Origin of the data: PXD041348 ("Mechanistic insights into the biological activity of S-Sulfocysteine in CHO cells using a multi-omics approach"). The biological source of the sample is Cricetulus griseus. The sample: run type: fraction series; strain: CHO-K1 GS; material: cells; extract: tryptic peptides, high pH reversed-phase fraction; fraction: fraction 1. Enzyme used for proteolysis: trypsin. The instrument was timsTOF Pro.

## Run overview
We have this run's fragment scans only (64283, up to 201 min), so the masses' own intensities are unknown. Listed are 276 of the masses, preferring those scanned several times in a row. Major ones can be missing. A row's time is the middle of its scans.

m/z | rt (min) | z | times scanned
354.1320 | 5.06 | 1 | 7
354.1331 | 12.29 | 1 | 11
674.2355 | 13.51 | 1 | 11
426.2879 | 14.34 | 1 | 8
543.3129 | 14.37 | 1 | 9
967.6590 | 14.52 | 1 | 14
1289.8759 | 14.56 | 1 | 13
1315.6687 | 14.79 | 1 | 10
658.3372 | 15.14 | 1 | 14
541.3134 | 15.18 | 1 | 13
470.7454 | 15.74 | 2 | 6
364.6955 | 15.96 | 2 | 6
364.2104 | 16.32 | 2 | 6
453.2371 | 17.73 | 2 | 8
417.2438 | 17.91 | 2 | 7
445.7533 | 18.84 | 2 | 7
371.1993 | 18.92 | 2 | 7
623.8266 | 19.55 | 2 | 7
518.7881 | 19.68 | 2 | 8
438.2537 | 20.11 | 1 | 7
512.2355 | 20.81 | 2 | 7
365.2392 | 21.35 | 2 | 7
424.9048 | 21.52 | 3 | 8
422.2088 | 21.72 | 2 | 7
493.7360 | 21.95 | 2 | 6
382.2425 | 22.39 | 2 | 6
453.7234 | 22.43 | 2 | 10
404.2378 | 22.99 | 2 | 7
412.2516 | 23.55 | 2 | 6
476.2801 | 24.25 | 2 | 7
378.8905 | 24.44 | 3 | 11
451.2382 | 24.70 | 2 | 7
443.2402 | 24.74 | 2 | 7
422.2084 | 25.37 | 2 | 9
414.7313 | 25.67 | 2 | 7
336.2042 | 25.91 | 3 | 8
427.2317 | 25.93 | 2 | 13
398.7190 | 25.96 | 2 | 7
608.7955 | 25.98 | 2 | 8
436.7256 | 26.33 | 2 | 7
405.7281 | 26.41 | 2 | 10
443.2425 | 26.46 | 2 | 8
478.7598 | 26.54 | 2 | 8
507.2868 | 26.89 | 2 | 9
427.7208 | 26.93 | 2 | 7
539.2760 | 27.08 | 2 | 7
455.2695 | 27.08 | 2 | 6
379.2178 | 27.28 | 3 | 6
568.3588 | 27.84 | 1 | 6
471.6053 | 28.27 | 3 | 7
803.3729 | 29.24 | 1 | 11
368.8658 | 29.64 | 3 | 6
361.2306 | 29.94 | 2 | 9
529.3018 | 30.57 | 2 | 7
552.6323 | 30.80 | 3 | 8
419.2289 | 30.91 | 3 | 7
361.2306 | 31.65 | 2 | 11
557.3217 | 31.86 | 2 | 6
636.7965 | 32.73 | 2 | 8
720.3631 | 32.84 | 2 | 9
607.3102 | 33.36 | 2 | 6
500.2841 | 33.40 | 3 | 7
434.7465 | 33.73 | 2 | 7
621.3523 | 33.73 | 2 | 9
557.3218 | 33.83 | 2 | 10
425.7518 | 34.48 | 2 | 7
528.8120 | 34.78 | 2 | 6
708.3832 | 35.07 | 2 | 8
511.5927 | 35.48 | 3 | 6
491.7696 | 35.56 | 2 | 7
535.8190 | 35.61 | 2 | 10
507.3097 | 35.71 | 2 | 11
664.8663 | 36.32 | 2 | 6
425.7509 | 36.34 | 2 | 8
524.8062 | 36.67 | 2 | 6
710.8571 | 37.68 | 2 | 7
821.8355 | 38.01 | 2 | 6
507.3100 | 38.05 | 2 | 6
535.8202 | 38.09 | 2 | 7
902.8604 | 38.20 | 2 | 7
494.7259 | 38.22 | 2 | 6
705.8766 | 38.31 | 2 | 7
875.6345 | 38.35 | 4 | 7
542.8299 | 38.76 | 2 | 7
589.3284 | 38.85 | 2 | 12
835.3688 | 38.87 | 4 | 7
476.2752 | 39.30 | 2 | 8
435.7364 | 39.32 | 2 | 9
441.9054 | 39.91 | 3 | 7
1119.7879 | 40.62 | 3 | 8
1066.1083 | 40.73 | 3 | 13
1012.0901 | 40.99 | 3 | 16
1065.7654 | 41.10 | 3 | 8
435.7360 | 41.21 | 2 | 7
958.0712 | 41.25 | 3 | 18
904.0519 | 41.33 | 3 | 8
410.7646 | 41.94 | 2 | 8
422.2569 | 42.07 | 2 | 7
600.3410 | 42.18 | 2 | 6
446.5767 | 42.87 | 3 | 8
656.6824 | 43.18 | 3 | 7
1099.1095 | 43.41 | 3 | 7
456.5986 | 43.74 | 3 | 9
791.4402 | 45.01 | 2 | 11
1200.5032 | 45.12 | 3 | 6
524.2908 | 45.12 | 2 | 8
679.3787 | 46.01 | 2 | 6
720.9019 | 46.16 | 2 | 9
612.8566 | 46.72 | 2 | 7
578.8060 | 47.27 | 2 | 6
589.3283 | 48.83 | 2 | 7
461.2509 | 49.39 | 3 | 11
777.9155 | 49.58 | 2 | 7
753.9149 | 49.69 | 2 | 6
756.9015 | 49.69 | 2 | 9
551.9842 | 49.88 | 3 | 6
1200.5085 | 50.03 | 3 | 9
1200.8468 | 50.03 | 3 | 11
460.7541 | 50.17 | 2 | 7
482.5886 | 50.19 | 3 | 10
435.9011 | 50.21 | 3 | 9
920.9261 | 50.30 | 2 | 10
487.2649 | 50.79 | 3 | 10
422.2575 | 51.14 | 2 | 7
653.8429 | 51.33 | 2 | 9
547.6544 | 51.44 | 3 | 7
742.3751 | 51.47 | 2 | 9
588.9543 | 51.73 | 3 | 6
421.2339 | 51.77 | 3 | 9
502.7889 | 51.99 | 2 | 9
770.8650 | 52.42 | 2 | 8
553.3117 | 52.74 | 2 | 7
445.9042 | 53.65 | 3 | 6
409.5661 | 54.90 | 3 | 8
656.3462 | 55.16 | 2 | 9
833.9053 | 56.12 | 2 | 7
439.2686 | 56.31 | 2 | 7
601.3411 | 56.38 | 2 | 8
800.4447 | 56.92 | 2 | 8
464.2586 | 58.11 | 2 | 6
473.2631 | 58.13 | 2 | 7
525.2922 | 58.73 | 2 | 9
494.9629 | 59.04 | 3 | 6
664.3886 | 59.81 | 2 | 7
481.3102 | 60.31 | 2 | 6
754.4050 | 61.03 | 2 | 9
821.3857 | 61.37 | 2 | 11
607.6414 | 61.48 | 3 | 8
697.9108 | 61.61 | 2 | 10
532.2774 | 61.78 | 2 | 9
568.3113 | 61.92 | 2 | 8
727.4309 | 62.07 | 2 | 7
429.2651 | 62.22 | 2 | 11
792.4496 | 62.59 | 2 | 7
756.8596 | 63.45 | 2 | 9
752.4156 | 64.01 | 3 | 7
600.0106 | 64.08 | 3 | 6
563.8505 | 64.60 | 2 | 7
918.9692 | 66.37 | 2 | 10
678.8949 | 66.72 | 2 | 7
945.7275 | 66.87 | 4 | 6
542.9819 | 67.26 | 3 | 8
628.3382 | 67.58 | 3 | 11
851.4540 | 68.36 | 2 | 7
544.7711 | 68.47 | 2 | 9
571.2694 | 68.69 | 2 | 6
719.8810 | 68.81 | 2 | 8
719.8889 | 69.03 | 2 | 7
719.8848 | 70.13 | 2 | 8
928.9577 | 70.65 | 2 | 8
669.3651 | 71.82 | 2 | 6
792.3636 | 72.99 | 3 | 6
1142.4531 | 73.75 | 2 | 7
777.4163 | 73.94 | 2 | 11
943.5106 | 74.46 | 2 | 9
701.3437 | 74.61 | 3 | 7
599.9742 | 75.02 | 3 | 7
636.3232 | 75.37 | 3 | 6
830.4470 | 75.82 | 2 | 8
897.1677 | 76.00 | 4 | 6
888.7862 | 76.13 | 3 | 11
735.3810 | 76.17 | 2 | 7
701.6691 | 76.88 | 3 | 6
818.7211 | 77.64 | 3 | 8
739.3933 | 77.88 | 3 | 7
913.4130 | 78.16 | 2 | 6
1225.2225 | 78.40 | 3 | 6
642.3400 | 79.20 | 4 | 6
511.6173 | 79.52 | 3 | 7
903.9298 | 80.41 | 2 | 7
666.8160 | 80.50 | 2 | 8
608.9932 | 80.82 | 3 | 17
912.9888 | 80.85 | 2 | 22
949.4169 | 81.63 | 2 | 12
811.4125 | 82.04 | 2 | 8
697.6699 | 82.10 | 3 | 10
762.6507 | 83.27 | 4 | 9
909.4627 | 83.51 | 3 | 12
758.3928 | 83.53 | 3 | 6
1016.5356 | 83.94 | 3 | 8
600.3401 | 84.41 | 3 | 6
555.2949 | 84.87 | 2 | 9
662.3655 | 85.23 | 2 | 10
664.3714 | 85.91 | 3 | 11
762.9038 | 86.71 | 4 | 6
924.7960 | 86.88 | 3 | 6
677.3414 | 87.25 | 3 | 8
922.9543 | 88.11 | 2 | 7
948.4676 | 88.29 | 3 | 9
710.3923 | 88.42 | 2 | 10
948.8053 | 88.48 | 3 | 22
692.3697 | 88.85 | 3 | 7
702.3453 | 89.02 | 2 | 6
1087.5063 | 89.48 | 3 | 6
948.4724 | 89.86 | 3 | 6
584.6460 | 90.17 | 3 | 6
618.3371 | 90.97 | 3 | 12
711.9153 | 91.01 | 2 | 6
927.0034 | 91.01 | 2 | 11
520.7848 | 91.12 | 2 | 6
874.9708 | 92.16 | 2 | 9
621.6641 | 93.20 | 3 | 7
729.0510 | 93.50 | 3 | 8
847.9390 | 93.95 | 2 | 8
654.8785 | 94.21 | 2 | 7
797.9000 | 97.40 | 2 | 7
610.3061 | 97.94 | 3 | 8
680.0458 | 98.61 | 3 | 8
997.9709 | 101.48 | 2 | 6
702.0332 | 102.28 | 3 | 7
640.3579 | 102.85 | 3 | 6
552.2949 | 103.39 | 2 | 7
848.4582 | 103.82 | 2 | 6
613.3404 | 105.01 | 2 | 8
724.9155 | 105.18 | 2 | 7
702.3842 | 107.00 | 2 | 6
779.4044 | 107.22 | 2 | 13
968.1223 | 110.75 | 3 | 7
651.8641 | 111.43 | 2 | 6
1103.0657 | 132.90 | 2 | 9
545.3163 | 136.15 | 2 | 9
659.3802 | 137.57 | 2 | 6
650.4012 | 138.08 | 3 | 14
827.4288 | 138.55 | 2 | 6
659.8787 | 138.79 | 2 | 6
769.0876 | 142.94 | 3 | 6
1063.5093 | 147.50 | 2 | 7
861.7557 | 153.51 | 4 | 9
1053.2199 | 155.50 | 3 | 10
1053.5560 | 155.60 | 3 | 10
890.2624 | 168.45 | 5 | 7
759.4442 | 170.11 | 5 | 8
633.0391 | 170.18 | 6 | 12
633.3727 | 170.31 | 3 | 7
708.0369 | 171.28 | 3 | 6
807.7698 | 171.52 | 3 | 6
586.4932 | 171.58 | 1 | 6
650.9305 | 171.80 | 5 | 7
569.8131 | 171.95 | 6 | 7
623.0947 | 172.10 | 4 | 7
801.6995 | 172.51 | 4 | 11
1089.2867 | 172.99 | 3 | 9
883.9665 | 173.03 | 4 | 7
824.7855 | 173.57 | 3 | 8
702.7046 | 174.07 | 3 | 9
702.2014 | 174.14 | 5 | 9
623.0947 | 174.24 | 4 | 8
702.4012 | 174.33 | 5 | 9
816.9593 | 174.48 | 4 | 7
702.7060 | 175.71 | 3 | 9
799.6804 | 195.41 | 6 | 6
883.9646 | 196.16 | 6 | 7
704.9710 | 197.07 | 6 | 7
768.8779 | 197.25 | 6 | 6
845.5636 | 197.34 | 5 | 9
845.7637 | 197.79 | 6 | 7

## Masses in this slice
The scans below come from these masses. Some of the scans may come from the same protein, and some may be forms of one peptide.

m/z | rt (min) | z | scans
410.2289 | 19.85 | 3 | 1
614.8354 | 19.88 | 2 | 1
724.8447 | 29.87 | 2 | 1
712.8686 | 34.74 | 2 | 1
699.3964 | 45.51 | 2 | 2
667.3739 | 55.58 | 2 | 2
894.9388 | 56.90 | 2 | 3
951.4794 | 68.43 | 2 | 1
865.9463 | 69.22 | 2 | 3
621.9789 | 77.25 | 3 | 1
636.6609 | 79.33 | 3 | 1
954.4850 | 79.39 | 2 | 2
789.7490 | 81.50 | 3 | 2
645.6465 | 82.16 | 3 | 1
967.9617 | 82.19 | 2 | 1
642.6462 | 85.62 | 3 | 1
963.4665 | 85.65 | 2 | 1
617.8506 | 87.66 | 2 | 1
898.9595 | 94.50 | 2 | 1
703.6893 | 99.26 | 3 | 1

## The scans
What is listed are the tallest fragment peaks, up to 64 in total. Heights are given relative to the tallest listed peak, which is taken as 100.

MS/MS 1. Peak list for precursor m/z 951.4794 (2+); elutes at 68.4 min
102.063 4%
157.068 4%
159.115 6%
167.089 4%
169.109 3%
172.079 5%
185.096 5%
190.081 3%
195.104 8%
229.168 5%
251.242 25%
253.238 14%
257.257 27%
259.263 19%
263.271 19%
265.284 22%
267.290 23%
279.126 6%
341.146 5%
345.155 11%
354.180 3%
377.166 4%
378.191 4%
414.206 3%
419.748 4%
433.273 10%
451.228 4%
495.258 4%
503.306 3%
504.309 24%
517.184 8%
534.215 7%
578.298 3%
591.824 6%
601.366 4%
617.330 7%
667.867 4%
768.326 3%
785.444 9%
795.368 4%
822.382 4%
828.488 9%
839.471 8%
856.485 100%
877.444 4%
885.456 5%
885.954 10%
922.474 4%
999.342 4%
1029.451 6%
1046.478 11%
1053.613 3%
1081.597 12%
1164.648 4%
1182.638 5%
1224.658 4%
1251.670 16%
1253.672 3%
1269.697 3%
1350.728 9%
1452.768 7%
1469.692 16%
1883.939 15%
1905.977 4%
Matched peaks: 190.081 is y2, 433.273 is b1, 504.309 is b2, 517.184 is y5-NH3, 534.215 is y5, 601.366 is b3, 785.444 is b5, 828.488 is a6, 839.471 is b6-NH3, 856.485 is b6, 1029.451 is y10-NH3, 1046.478 is y10, 1081.597 is b8, 1164.648 is b9-H2O, 1182.638 is b9, 1251.670 is b10-H2O, 1269.697 is b10, 1350.728 is b11-H2O, 1452.768 is b12-NH3, 1469.692 is y15
Possible sequences:
- (tmtpro)-QAPPSAPQTSVTENGN, secure, 99%

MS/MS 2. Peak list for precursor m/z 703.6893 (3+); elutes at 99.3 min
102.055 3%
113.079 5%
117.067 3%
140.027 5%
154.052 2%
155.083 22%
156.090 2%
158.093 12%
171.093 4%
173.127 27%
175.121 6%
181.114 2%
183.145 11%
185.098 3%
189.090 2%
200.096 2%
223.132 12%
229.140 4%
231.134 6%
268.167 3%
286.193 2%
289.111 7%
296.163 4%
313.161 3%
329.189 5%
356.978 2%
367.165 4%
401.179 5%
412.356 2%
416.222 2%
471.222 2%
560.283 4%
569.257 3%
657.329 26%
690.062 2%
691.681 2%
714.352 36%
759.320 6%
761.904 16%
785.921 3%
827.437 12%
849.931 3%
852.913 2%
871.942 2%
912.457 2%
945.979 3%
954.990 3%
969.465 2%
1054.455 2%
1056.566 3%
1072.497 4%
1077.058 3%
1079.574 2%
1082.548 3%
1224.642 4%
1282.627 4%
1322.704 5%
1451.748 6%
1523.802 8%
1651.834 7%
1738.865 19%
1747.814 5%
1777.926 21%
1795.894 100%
Matched peaks: 102.055 is E immonium, 155.083 is int(GP), 158.093 is y1-NH3, 175.121 is y1, 268.167 is int(LGP), 296.163 is b3-H2O, 416.222 is y4, 560.283 is y6, 569.257 is b6-H2O, 657.329 is y7, 714.352 is y8, 761.904 is y15(2+), 827.437 is y9, 945.979 is y19-H2O(2+), 954.990 is y19(2+), 1072.497 is b10, 1282.627 is b12, 1322.704 is y13, 1451.748 is y14, 1651.834 is y16, 1738.865 is y17, 1795.894 is y18
Possible sequences:
- (ac)-ASLGSEAEREPLLGPGSPGSR, secure, 99%

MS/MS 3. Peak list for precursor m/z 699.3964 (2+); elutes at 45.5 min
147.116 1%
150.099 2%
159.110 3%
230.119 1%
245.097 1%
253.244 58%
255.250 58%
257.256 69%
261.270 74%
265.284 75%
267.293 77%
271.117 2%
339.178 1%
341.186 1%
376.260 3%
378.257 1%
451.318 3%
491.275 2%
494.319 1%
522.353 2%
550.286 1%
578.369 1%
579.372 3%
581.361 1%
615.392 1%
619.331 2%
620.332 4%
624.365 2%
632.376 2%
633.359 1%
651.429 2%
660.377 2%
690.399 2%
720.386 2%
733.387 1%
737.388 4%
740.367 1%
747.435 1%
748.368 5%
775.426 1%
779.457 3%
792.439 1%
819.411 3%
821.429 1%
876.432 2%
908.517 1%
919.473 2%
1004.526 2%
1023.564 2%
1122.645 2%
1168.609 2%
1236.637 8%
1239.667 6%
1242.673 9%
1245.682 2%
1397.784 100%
Matched peaks: 451.318 is y1, 491.275 is b2, 522.353 is y2, 579.372 is y3, 619.331 is b3, 690.399 is precursor-H2O(2+), 748.368 is b4, 779.457 is y5, 819.411 is b5, 876.432 is b6, 1004.526 is y7-H2O, 1397.784 is precursor
Possible sequences:
- (tmtpro)-ADQEAGAK(tmtpro), probable, 90%

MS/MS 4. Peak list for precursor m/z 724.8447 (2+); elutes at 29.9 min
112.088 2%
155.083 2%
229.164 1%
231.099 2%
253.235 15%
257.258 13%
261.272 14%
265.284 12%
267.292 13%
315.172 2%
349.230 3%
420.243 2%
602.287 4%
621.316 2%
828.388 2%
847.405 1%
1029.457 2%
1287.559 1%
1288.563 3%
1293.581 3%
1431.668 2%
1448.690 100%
Matched peaks: 112.088 is R-NH3 immonium, 420.243 is b1, 602.287 is y6, 621.316 is b3, 828.388 is y8, 847.405 is b5, 1029.457 is y10, 1448.690 is precursor
Possible sequences:
- (tmtpro)-DSNPEGPGSER, probable, 90%

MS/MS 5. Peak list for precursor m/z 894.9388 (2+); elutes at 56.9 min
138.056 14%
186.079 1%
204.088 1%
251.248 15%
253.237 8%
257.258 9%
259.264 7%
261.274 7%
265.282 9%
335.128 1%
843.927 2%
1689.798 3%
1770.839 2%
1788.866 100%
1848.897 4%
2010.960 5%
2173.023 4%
Matched peaks: 1788.866 is precursor
Possible sequences:
- (tmtpro)-DSNPEGPGSERGPSV, uncertain, 60%

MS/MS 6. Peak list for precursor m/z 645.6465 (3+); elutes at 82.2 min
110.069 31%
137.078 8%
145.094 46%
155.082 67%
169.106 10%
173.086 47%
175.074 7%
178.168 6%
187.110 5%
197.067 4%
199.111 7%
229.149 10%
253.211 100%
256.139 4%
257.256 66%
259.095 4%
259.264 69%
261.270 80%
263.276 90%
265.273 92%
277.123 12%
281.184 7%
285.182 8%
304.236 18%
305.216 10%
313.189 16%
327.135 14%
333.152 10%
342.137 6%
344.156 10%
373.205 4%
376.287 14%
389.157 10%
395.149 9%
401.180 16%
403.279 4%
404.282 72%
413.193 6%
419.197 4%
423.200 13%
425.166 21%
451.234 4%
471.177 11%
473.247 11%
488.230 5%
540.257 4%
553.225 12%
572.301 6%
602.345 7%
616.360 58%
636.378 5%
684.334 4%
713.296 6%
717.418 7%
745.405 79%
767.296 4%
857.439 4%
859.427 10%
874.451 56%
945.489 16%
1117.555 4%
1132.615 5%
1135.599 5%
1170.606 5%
Matched peaks: 305.216 is whole tag, 327.135 is y4-NH3, 344.156 is y4, 376.287 is a1, 401.180 is y5, 404.282 is b1, 471.177 is y6-NH3, 616.360 is b3, 745.405 is b4, 874.451 is b5, 945.489 is b6, 1117.555 is b8, 1170.606 is b9-H2O
Possible sequences:
- (tmtpro)-VPDEEAATATASSGPGGN, probable, 90%

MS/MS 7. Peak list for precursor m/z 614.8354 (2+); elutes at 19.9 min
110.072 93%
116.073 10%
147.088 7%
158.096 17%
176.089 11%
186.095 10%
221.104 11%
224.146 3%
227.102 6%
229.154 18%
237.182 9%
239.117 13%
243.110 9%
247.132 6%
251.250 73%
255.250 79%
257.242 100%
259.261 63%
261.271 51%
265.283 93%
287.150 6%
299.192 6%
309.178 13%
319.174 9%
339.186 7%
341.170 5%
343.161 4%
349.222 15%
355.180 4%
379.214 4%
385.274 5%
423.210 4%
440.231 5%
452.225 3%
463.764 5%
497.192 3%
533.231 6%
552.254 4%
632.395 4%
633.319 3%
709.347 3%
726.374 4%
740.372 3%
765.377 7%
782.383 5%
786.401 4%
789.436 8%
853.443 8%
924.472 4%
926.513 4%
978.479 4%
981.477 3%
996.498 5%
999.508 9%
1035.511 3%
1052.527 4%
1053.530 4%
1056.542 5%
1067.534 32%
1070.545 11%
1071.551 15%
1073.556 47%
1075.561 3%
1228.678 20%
Matched peaks: -
Possible sequences: no reliable match

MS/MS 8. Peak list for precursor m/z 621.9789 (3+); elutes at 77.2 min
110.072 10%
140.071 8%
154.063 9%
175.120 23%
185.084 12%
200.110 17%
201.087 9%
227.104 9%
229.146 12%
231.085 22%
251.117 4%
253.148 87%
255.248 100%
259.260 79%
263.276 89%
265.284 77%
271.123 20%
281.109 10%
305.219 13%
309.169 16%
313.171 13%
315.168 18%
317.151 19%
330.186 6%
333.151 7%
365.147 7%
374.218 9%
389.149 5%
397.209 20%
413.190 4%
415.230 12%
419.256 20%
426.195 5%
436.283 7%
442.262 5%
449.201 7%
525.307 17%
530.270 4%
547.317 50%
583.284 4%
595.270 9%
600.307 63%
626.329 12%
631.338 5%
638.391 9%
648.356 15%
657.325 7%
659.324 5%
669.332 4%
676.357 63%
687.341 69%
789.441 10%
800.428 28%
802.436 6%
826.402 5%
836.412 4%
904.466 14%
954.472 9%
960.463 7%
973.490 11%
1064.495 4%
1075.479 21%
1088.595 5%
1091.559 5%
Matched peaks: 175.120 is y1, 374.218 is y3, 389.149 is int(IDC(cam)), 419.256 is b1, 426.195 is int(PEAQ), 547.317 is b2, 583.284 is y5-NH3, 600.307 is y5, 648.356 is a3, 659.324 is b3-NH3, 669.332 is y6-H2O, 676.357 is b3, 687.341 is y6, 789.441 is b4, 800.428 is y7, 904.466 is b5, 960.463 is y8, 1064.495 is b6, 1075.479 is y9
Possible sequences:
- (tmtpro)-NQEIDC(cam)LSPEAQR, secure, 99%

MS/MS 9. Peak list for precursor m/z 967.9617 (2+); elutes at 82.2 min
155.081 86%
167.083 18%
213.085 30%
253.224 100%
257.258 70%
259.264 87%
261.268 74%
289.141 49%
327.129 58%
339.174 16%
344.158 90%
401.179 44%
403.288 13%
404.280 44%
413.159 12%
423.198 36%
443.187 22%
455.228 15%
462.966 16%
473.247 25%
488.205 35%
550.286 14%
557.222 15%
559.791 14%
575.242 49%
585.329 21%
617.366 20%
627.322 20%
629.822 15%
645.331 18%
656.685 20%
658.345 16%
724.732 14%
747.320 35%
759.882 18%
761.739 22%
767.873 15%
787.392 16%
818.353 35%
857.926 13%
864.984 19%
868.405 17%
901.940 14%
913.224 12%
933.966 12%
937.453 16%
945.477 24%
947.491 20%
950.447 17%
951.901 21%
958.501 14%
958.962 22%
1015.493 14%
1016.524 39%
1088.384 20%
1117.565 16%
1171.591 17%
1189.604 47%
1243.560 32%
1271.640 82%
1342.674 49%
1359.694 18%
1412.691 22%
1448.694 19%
The same neutral mass as scan 6, at another charge and at about the same time. The peaks in common include scan 6's b1, b6, b8, y4 and y5.
Matched peaks: 327.129 is y4-NH3, 344.158 is y4, 401.179 is y5, 404.280 is b1, 488.205 is y6, 557.222 is y7-H2O, 575.242 is y7, 747.320 is y9, 818.353 is y10, 945.477 is b6, 958.962 is precursor-H2O(2+), 1016.524 is b7, 1117.565 is b8, 1271.640 is b10-H2O, 1342.674 is b11-H2O
Possible sequences:
- (tmtpro)-VPDEEAATATASSGPGGN, secure, 99%

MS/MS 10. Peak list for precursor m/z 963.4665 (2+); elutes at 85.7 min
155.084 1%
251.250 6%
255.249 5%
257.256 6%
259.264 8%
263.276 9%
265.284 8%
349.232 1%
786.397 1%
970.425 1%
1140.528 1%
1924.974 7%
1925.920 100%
Matched peaks: 786.397 is y7, 970.425 is b5, 1140.528 is b7, 1925.920 is precursor
Possible sequences:
- (tmtpro)-EYEEDAVPGVTPC(cam)R, uncertain, 60%

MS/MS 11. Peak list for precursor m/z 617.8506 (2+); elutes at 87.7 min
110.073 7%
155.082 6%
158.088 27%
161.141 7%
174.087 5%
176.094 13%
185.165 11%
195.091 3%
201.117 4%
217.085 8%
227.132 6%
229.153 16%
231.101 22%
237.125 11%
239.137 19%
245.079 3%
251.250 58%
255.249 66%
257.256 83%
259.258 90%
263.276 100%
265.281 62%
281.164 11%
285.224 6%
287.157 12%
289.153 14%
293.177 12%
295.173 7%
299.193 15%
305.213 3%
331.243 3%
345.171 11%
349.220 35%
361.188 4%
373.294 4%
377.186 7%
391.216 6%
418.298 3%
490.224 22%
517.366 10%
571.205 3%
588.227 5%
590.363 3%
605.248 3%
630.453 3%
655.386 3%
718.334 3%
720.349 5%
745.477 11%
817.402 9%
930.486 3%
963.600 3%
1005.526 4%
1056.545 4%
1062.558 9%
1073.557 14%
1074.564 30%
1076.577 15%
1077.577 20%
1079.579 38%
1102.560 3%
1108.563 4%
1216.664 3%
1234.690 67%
Matched peaks: 305.213 is whole tag, 418.298 is b1, 490.224 is y4, 517.366 is b2, 718.334 is y6, 745.477 is b4, 817.402 is y7, 1234.690 is precursor
Possible sequences:
- (tmtpro)-LVDIEDAR, uncertain, 50%
- (tmtpro)-LVIDEDAR, outside chance, 35%

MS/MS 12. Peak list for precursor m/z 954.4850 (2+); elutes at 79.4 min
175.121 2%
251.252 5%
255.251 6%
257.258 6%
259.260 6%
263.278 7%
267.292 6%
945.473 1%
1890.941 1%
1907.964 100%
Matched peaks: 175.121 is y1, 945.473 is precursor-H2O(2+), 1907.964 is precursor
Possible sequences:
- (tmtpro)-TEQDLALGTDAEGQR, uncertain, 60%

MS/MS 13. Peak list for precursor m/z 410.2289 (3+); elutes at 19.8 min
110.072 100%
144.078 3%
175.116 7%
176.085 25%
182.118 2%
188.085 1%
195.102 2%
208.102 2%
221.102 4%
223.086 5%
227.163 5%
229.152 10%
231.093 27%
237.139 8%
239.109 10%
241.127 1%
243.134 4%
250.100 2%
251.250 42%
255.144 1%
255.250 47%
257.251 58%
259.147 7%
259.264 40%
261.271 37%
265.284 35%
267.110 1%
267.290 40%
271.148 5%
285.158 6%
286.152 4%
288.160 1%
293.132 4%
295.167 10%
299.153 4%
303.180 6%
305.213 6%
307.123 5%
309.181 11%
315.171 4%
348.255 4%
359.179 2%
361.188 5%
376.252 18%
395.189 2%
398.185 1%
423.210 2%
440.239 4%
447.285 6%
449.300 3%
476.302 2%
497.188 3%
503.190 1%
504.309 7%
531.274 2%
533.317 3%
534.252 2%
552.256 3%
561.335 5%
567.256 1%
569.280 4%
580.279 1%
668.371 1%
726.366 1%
Matched peaks: 110.072 is H immonium, 175.116 is y1, 285.158 is int(AGGV), 286.152 is y2-NH3, 303.180 is y2, 305.213 is whole tag, 348.255 is a1, 376.252 is b1, 423.210 is y3-NH3, 440.239 is y3, 447.285 is b2, 504.309 is b3, 552.256 is y4-NH3, 561.335 is b4, 569.280 is y4
Possible sequences:
- (tmtpro)-AAGGVEHQR, probable, 95%

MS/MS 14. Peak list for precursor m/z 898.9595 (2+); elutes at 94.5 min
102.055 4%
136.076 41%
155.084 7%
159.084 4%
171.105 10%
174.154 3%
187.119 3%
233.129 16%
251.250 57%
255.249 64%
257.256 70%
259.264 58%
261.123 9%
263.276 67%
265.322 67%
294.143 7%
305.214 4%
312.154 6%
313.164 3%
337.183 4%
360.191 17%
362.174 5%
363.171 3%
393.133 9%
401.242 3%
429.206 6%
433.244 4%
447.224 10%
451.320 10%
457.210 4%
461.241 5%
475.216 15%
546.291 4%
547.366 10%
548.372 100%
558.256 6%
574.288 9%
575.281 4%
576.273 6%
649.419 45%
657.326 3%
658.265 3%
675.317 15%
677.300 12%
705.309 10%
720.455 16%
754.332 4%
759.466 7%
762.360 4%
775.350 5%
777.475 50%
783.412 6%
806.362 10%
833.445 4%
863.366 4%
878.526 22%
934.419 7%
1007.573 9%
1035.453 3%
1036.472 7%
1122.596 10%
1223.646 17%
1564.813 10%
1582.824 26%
Matched peaks: 102.055 is E immonium, 136.076 is Y immonium, 294.143 is b3-H2O, 305.214 is whole tag, 312.154 is b3, 360.191 is int(PYV), 447.224 is a4, 451.320 is y1, 457.210 is b4-H2O, 461.241 is int(TPYV), 475.216 is b4, 546.291 is a5, 548.372 is y2, 574.288 is b5, 649.419 is y3, 657.326 is b6-H2O, 705.309 is int(PYVTDE), 720.455 is y4, 759.466 is y5-H2O, 777.475 is y5, 783.412 is y12-NH3(2+), 833.445 is y13-H2O(2+), 878.526 is y6, 1007.573 is y7, 1122.596 is y8, 1223.646 is y9, 1564.813 is y12-H2O, 1582.824 is y12
Possible sequences:
- (ac)-ATPYVTDETGATPK(tmtpro), secure, 99%

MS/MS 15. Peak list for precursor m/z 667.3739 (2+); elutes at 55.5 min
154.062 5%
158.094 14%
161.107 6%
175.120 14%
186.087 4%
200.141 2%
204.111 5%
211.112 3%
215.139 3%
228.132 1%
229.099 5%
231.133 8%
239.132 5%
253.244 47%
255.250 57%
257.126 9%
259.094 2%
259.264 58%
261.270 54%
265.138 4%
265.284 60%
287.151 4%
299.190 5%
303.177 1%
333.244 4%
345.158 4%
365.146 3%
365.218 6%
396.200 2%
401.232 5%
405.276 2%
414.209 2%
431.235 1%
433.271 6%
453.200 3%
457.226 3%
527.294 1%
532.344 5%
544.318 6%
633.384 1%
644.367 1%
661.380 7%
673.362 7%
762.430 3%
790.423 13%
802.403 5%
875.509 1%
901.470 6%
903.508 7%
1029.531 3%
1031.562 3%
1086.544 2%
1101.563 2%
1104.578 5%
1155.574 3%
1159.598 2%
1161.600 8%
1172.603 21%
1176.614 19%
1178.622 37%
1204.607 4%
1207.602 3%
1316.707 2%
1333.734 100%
Matched peaks: 158.094 is y1-NH3, 175.120 is y1, 303.177 is y2, 405.276 is a1, 414.209 is y3-NH3, 431.235 is y3, 433.271 is b1, 527.294 is y4-NH3, 532.344 is b2, 544.318 is y4, 633.384 is a3, 661.380 is b3, 673.362 is y5, 762.430 is a4, 790.423 is b4, 802.403 is y6, 875.509 is a5, 901.470 is y7, 903.508 is b5, 1031.562 is b6, 1333.734 is precursor
Possible sequences:
- (tmtpro)-QVEELQQR, probable, 90%

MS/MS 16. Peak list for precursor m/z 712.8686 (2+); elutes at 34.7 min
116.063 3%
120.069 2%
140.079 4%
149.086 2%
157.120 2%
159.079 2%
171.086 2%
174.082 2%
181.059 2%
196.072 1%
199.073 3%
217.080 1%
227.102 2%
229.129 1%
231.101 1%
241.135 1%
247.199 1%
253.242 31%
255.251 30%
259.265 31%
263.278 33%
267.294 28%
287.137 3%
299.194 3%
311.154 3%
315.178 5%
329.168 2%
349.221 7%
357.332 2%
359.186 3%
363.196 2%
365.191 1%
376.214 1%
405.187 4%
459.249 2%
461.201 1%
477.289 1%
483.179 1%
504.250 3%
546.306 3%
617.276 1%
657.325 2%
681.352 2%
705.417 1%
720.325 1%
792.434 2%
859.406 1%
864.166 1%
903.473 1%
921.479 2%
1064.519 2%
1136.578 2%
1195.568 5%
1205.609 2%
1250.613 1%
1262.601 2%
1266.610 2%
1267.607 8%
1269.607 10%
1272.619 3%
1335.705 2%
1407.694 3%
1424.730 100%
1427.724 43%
Matched peaks: 504.250 is y4, 705.417 is b4, 720.325 is y6, 792.434 is b5, 903.473 is b6-H2O, 921.479 is b6, 1136.578 is b8, 1250.613 is b9, 1424.730 is precursor
Possible sequences:
- (tmtpro)-ATEVSEQSNR, favoured, 65%

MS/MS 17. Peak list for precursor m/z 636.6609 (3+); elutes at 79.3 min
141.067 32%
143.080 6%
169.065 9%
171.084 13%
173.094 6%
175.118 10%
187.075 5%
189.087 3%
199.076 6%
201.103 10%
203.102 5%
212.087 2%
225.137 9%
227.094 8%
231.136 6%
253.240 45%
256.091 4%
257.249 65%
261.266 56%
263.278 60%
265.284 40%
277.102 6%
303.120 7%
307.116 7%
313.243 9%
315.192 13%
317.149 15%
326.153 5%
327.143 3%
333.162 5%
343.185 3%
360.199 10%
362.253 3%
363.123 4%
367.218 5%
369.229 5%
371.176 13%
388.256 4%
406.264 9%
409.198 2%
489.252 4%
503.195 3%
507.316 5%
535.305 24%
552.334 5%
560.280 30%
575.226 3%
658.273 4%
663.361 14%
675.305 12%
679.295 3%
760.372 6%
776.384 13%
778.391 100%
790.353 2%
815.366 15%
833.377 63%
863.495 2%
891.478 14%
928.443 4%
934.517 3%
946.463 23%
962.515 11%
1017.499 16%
Matched peaks: 175.118 is y1, 360.199 is y3, 406.264 is b1, 507.316 is a2, 535.305 is b2, 560.280 is y5, 658.273 is y6-NH3, 663.361 is b3, 675.305 is y6, 760.372 is b4-H2O, 778.391 is b4, 815.366 is y8-H2O, 833.377 is y8, 891.478 is b5, 928.443 is y9-H2O, 934.517 is a6, 946.463 is y9, 962.515 is b6, 1017.499 is y10
Possible sequences:
- (tmtpro)-TEQDLALGTDAEGQR, secure, 99%

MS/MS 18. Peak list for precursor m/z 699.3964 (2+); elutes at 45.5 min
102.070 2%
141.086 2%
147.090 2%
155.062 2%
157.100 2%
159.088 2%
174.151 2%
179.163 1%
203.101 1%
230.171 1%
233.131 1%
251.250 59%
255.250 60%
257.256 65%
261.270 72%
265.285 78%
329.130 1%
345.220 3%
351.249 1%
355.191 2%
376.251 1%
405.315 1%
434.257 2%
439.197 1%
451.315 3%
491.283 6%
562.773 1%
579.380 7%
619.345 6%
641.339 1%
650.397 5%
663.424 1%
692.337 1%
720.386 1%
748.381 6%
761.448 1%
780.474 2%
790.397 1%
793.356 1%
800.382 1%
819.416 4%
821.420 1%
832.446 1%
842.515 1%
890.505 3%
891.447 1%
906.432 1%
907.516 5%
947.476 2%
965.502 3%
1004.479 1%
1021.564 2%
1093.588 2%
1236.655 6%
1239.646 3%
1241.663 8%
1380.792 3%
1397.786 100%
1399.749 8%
Same precursor as scan 3 and at about the same time. Shared peaks include that scan's b2, b3, b4, b5, y1 and y3.
Matched peaks: 376.251 is b1, 451.315 is y1, 491.283 is b2, 579.380 is y3, 619.345 is b3, 720.386 is a4, 748.381 is b4, 761.448 is y5-H2O, 819.416 is b5, 907.516 is y6, 947.476 is b7, 1397.786 is precursor
Possible sequences:
- (tmtpro)-ADQEAGAK(tmtpro), probable, 90%

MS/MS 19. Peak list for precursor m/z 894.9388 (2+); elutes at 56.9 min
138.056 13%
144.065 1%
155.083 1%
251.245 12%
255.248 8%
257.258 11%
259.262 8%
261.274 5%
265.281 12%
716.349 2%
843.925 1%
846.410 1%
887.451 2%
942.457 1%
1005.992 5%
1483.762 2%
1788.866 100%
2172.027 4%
Matched peaks: 942.457 is y10, 1788.866 is precursor
Possible sequences:
- (tmtpro)-DSNPEGPGSERGPSV, uncertain, 60%

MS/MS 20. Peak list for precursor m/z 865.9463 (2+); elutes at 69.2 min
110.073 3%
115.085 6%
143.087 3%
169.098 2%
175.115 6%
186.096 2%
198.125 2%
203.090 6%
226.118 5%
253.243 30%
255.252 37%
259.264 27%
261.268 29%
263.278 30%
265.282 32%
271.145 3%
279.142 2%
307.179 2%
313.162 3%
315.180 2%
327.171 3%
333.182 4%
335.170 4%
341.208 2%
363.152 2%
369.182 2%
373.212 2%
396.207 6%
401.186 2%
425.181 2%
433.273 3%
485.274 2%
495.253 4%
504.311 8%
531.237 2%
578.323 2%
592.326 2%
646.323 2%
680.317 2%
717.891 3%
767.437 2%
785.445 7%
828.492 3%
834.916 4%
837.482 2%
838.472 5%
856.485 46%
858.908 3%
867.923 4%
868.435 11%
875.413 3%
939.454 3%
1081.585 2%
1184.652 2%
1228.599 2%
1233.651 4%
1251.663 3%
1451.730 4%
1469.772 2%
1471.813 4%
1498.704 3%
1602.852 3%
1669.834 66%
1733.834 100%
Compared with scan 1, the neutral mass is about 171.07 Da lighter. Shared peaks include scan 1's b1, b2, b5, b6 and b8. Moved by the same mass: that scan's y5 to 363.152 (y3 here), y10 to 875.413 (y8 here).
Matched peaks: 363.152 is y3, 433.273 is b1, 504.311 is b2, 531.237 is y5-H2O, 767.437 is b5-H2O, 785.445 is b5, 828.492 is a6, 838.472 is b6-H2O, 856.485 is b6, 875.413 is y8, 1081.585 is b8, 1251.663 is b10-H2O, 1469.772 is b12
Possible sequences:
- (tmtpro)-QAPPSAPQTSVTEN, probable, 90%

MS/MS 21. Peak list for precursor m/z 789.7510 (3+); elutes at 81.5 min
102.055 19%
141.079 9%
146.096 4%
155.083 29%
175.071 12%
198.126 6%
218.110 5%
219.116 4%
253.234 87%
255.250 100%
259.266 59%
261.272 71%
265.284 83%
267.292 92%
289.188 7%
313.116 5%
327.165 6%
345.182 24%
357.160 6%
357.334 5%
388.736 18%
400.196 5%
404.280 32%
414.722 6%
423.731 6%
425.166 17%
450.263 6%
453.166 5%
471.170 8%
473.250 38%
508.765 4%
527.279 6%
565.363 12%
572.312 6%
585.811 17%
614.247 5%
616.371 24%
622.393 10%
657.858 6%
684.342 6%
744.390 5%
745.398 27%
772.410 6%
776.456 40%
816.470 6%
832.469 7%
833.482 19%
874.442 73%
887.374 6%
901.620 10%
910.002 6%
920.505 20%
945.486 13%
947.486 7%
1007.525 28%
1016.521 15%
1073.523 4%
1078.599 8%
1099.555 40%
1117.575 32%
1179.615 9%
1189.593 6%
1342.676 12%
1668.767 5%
Relative to scan 6, the neutral mass is about 432.31 Da heavier. The peaks in common include that scan's b1, b3, b4, b5, b6 and b8. Moved by the same mass: that scan's y4 to 776.456 (y5 here), y5 to 833.482 (y6 here).
Matched peaks: 102.055 is E immonium, 388.736 is y5(2+), 404.280 is b1, 471.170 is int(PDEE), 565.363 is y2, 616.371 is b3, 622.393 is y3, 745.398 is b4, 776.456 is y5, 833.482 is y6, 874.442 is b5, 920.505 is y7, 945.486 is b6, 1007.525 is y8, 1016.521 is b7, 1078.599 is y9, 1099.555 is b8-H2O, 1117.575 is b8, 1179.615 is y10, 1342.676 is b11-H2O
Possible sequences:
- (tmtpro)-VPDEEAATATASSGPGGNK(tmtpro), secure, 99%

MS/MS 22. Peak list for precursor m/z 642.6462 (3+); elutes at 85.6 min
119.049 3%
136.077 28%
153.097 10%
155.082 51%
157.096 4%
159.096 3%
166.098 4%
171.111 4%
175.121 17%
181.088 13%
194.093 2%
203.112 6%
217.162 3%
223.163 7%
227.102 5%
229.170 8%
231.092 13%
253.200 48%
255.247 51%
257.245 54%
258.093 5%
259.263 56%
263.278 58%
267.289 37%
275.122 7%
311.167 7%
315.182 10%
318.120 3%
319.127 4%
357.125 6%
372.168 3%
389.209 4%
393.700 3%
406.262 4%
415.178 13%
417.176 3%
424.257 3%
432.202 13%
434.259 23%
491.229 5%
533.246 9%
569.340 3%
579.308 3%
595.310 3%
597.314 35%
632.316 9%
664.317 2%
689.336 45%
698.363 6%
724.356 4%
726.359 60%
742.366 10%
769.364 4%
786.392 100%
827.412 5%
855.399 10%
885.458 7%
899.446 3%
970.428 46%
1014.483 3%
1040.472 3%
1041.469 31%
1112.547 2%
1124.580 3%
Matched peaks: 136.077 is Y immonium, 155.082 is int(PG), 157.096 is int(GV), 171.111 is int(AV), 175.121 is y1, 318.120 is y2-NH3, 393.700 is y7(2+), 406.262 is a1, 415.178 is y3-NH3, 432.202 is y3, 434.259 is b1, 533.246 is y4, 579.308 is b2-H2O, 597.314 is b2, 632.316 is y5, 689.336 is y6, 698.363 is a3, 726.359 is b3, 769.364 is y7-NH3, 786.392 is y7, 827.412 is a4, 855.399 is b4, 885.458 is y8, 970.428 is b5, 1041.469 is b6
Possible sequences:
- (tmtpro)-EYEEDAVPGVTPC(cam)R, secure, 99%

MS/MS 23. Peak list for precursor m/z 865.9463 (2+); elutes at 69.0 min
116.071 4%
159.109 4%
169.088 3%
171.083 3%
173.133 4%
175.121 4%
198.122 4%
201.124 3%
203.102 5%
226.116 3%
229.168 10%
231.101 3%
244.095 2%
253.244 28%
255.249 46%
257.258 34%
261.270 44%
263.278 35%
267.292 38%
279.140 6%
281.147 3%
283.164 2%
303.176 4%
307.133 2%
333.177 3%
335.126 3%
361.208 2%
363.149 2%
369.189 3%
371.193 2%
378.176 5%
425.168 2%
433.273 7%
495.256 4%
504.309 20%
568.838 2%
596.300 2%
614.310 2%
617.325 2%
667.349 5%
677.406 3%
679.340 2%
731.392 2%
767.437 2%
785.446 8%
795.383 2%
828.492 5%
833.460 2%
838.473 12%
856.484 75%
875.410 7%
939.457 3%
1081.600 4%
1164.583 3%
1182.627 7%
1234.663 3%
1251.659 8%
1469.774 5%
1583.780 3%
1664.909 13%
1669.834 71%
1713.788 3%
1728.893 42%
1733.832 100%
Same precursor as scan 20 and at about the same time. Recurring here: that scan's b1, b2, b5, b6, b8, b12, y3 and y8.
Matched peaks: 244.095 is y2-H2O, 363.149 is y3, 433.273 is b1, 504.309 is b2, 614.310 is int(PQTSVT), 767.437 is b5-H2O, 785.446 is b5, 828.492 is a6, 838.473 is b6-H2O, 856.484 is b6, 875.410 is y8, 1081.600 is b8, 1182.627 is b9, 1251.659 is b10-H2O, 1469.774 is b12
Possible sequences:
- (tmtpro)-QAPPSAPQTSVTEN, secure, 99%

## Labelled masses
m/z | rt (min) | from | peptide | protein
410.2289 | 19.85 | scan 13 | (tmtpro)-AAGGVEHQR | Solute carrier family 26 member 6-like protein (A0A061I4F6)
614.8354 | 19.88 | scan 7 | no label | -
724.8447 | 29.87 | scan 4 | (tmtpro)-DSNPEGPGSER | Tssc4
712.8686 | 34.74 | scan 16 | (tmtpro)-ATEVSEQSNR (uncertain) | Tssc4, if the peptide is right
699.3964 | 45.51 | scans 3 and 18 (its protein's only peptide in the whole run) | (tmtpro)-ADQEAGAK(tmtpro) | Sde2 (rests on one peptide)
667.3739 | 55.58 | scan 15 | (tmtpro)-QVEELQQR | Pym1
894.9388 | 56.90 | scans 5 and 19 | (tmtpro)-DSNPEGPGSERGPSV (uncertain) | Tssc4, if the peptide is right
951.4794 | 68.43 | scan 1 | (tmtpro)-QAPPSAPQTSVTENGN | Tssc4
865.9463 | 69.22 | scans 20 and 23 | (tmtpro)-QAPPSAPQTSVTEN | Tssc4
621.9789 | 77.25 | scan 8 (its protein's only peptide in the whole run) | (tmtpro)-NQEIDC(cam)LSPEAQR | Lrrfip1 (rests on one peptide)
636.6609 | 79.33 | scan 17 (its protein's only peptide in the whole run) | (tmtpro)-TEQDLALGTDAEGQR | Stxbp3 (rests on one peptide)
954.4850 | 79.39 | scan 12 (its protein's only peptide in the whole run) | (tmtpro)-TEQDLALGTDAEGQR (uncertain) | Stxbp3, if the peptide is right (rests on one peptide)
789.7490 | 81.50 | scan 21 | (tmtpro)-VPDEEAATATASSGPGGNK(tmtpro) | Nicotinate-nucleotide pyrophosphorylase [carboxylating] (A0A061IGR9)
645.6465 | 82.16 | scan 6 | (tmtpro)-VPDEEAATATASSGPGGN | Nicotinate-nucleotide pyrophosphorylase [carboxylating] (A0A061IGR9)
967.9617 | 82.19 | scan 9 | (tmtpro)-VPDEEAATATASSGPGGN | Nicotinate-nucleotide pyrophosphorylase [carboxylating] (A0A061IGR9)
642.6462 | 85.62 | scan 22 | (tmtpro)-EYEEDAVPGVTPC(cam)R | Solute carrier family 26 member 6-like protein (A0A061I4F6)
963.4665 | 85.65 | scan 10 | (tmtpro)-EYEEDAVPGVTPC(cam)R (uncertain) | Solute carrier family 26 member 6-like protein (A0A061I4F6), if the peptide is right
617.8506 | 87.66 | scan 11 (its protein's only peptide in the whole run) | (tmtpro)-LVDIEDAR (uncertain) | Sodium/hydrogen exchanger 8 (A0A061I1W6), if the peptide is right (rests on one peptide)
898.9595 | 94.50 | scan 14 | (ac)-ATPYVTDETGATPK(tmtpro) | Pym1
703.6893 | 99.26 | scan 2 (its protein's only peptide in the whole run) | (ac)-ASLGSEAEREPLLGPGSPGSR | Mfsd8 (rests on one peptide)

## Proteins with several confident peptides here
- Scans 1, 4, 20 and 23: 3 peptides of U5 small nuclear ribonucleoprotein TSSC4 (Tssc4, A0A9J7FSW6). These scans cover residues 103-118 and 303-313 of its 317 residues. Scans 5, 16 and 19 may belong here too.
- Scans 6, 9 and 21: 2 peptides of Nicotinate-nucleotide pyrophosphorylase [carboxylating] (H671_3g9029, A0A061IGR9). These scans cover residues 297-315 of its 662 residues.
- Scans 13 and 22: 2 peptides of Solute carrier family 26 member 6-like protein (H671_4g13293, A0A061I4F6). These scans cover residues 1085-1093 and 1108-1121 of its 1332 residues. Scan 10 may belong here too.
- Scans 14 and 15: 2 peptides of Partner of Y14 and mago isoform X1 (Pym1, A0A9J7J939). These scans cover residues 43-56 and 254-261 of its 295 residues.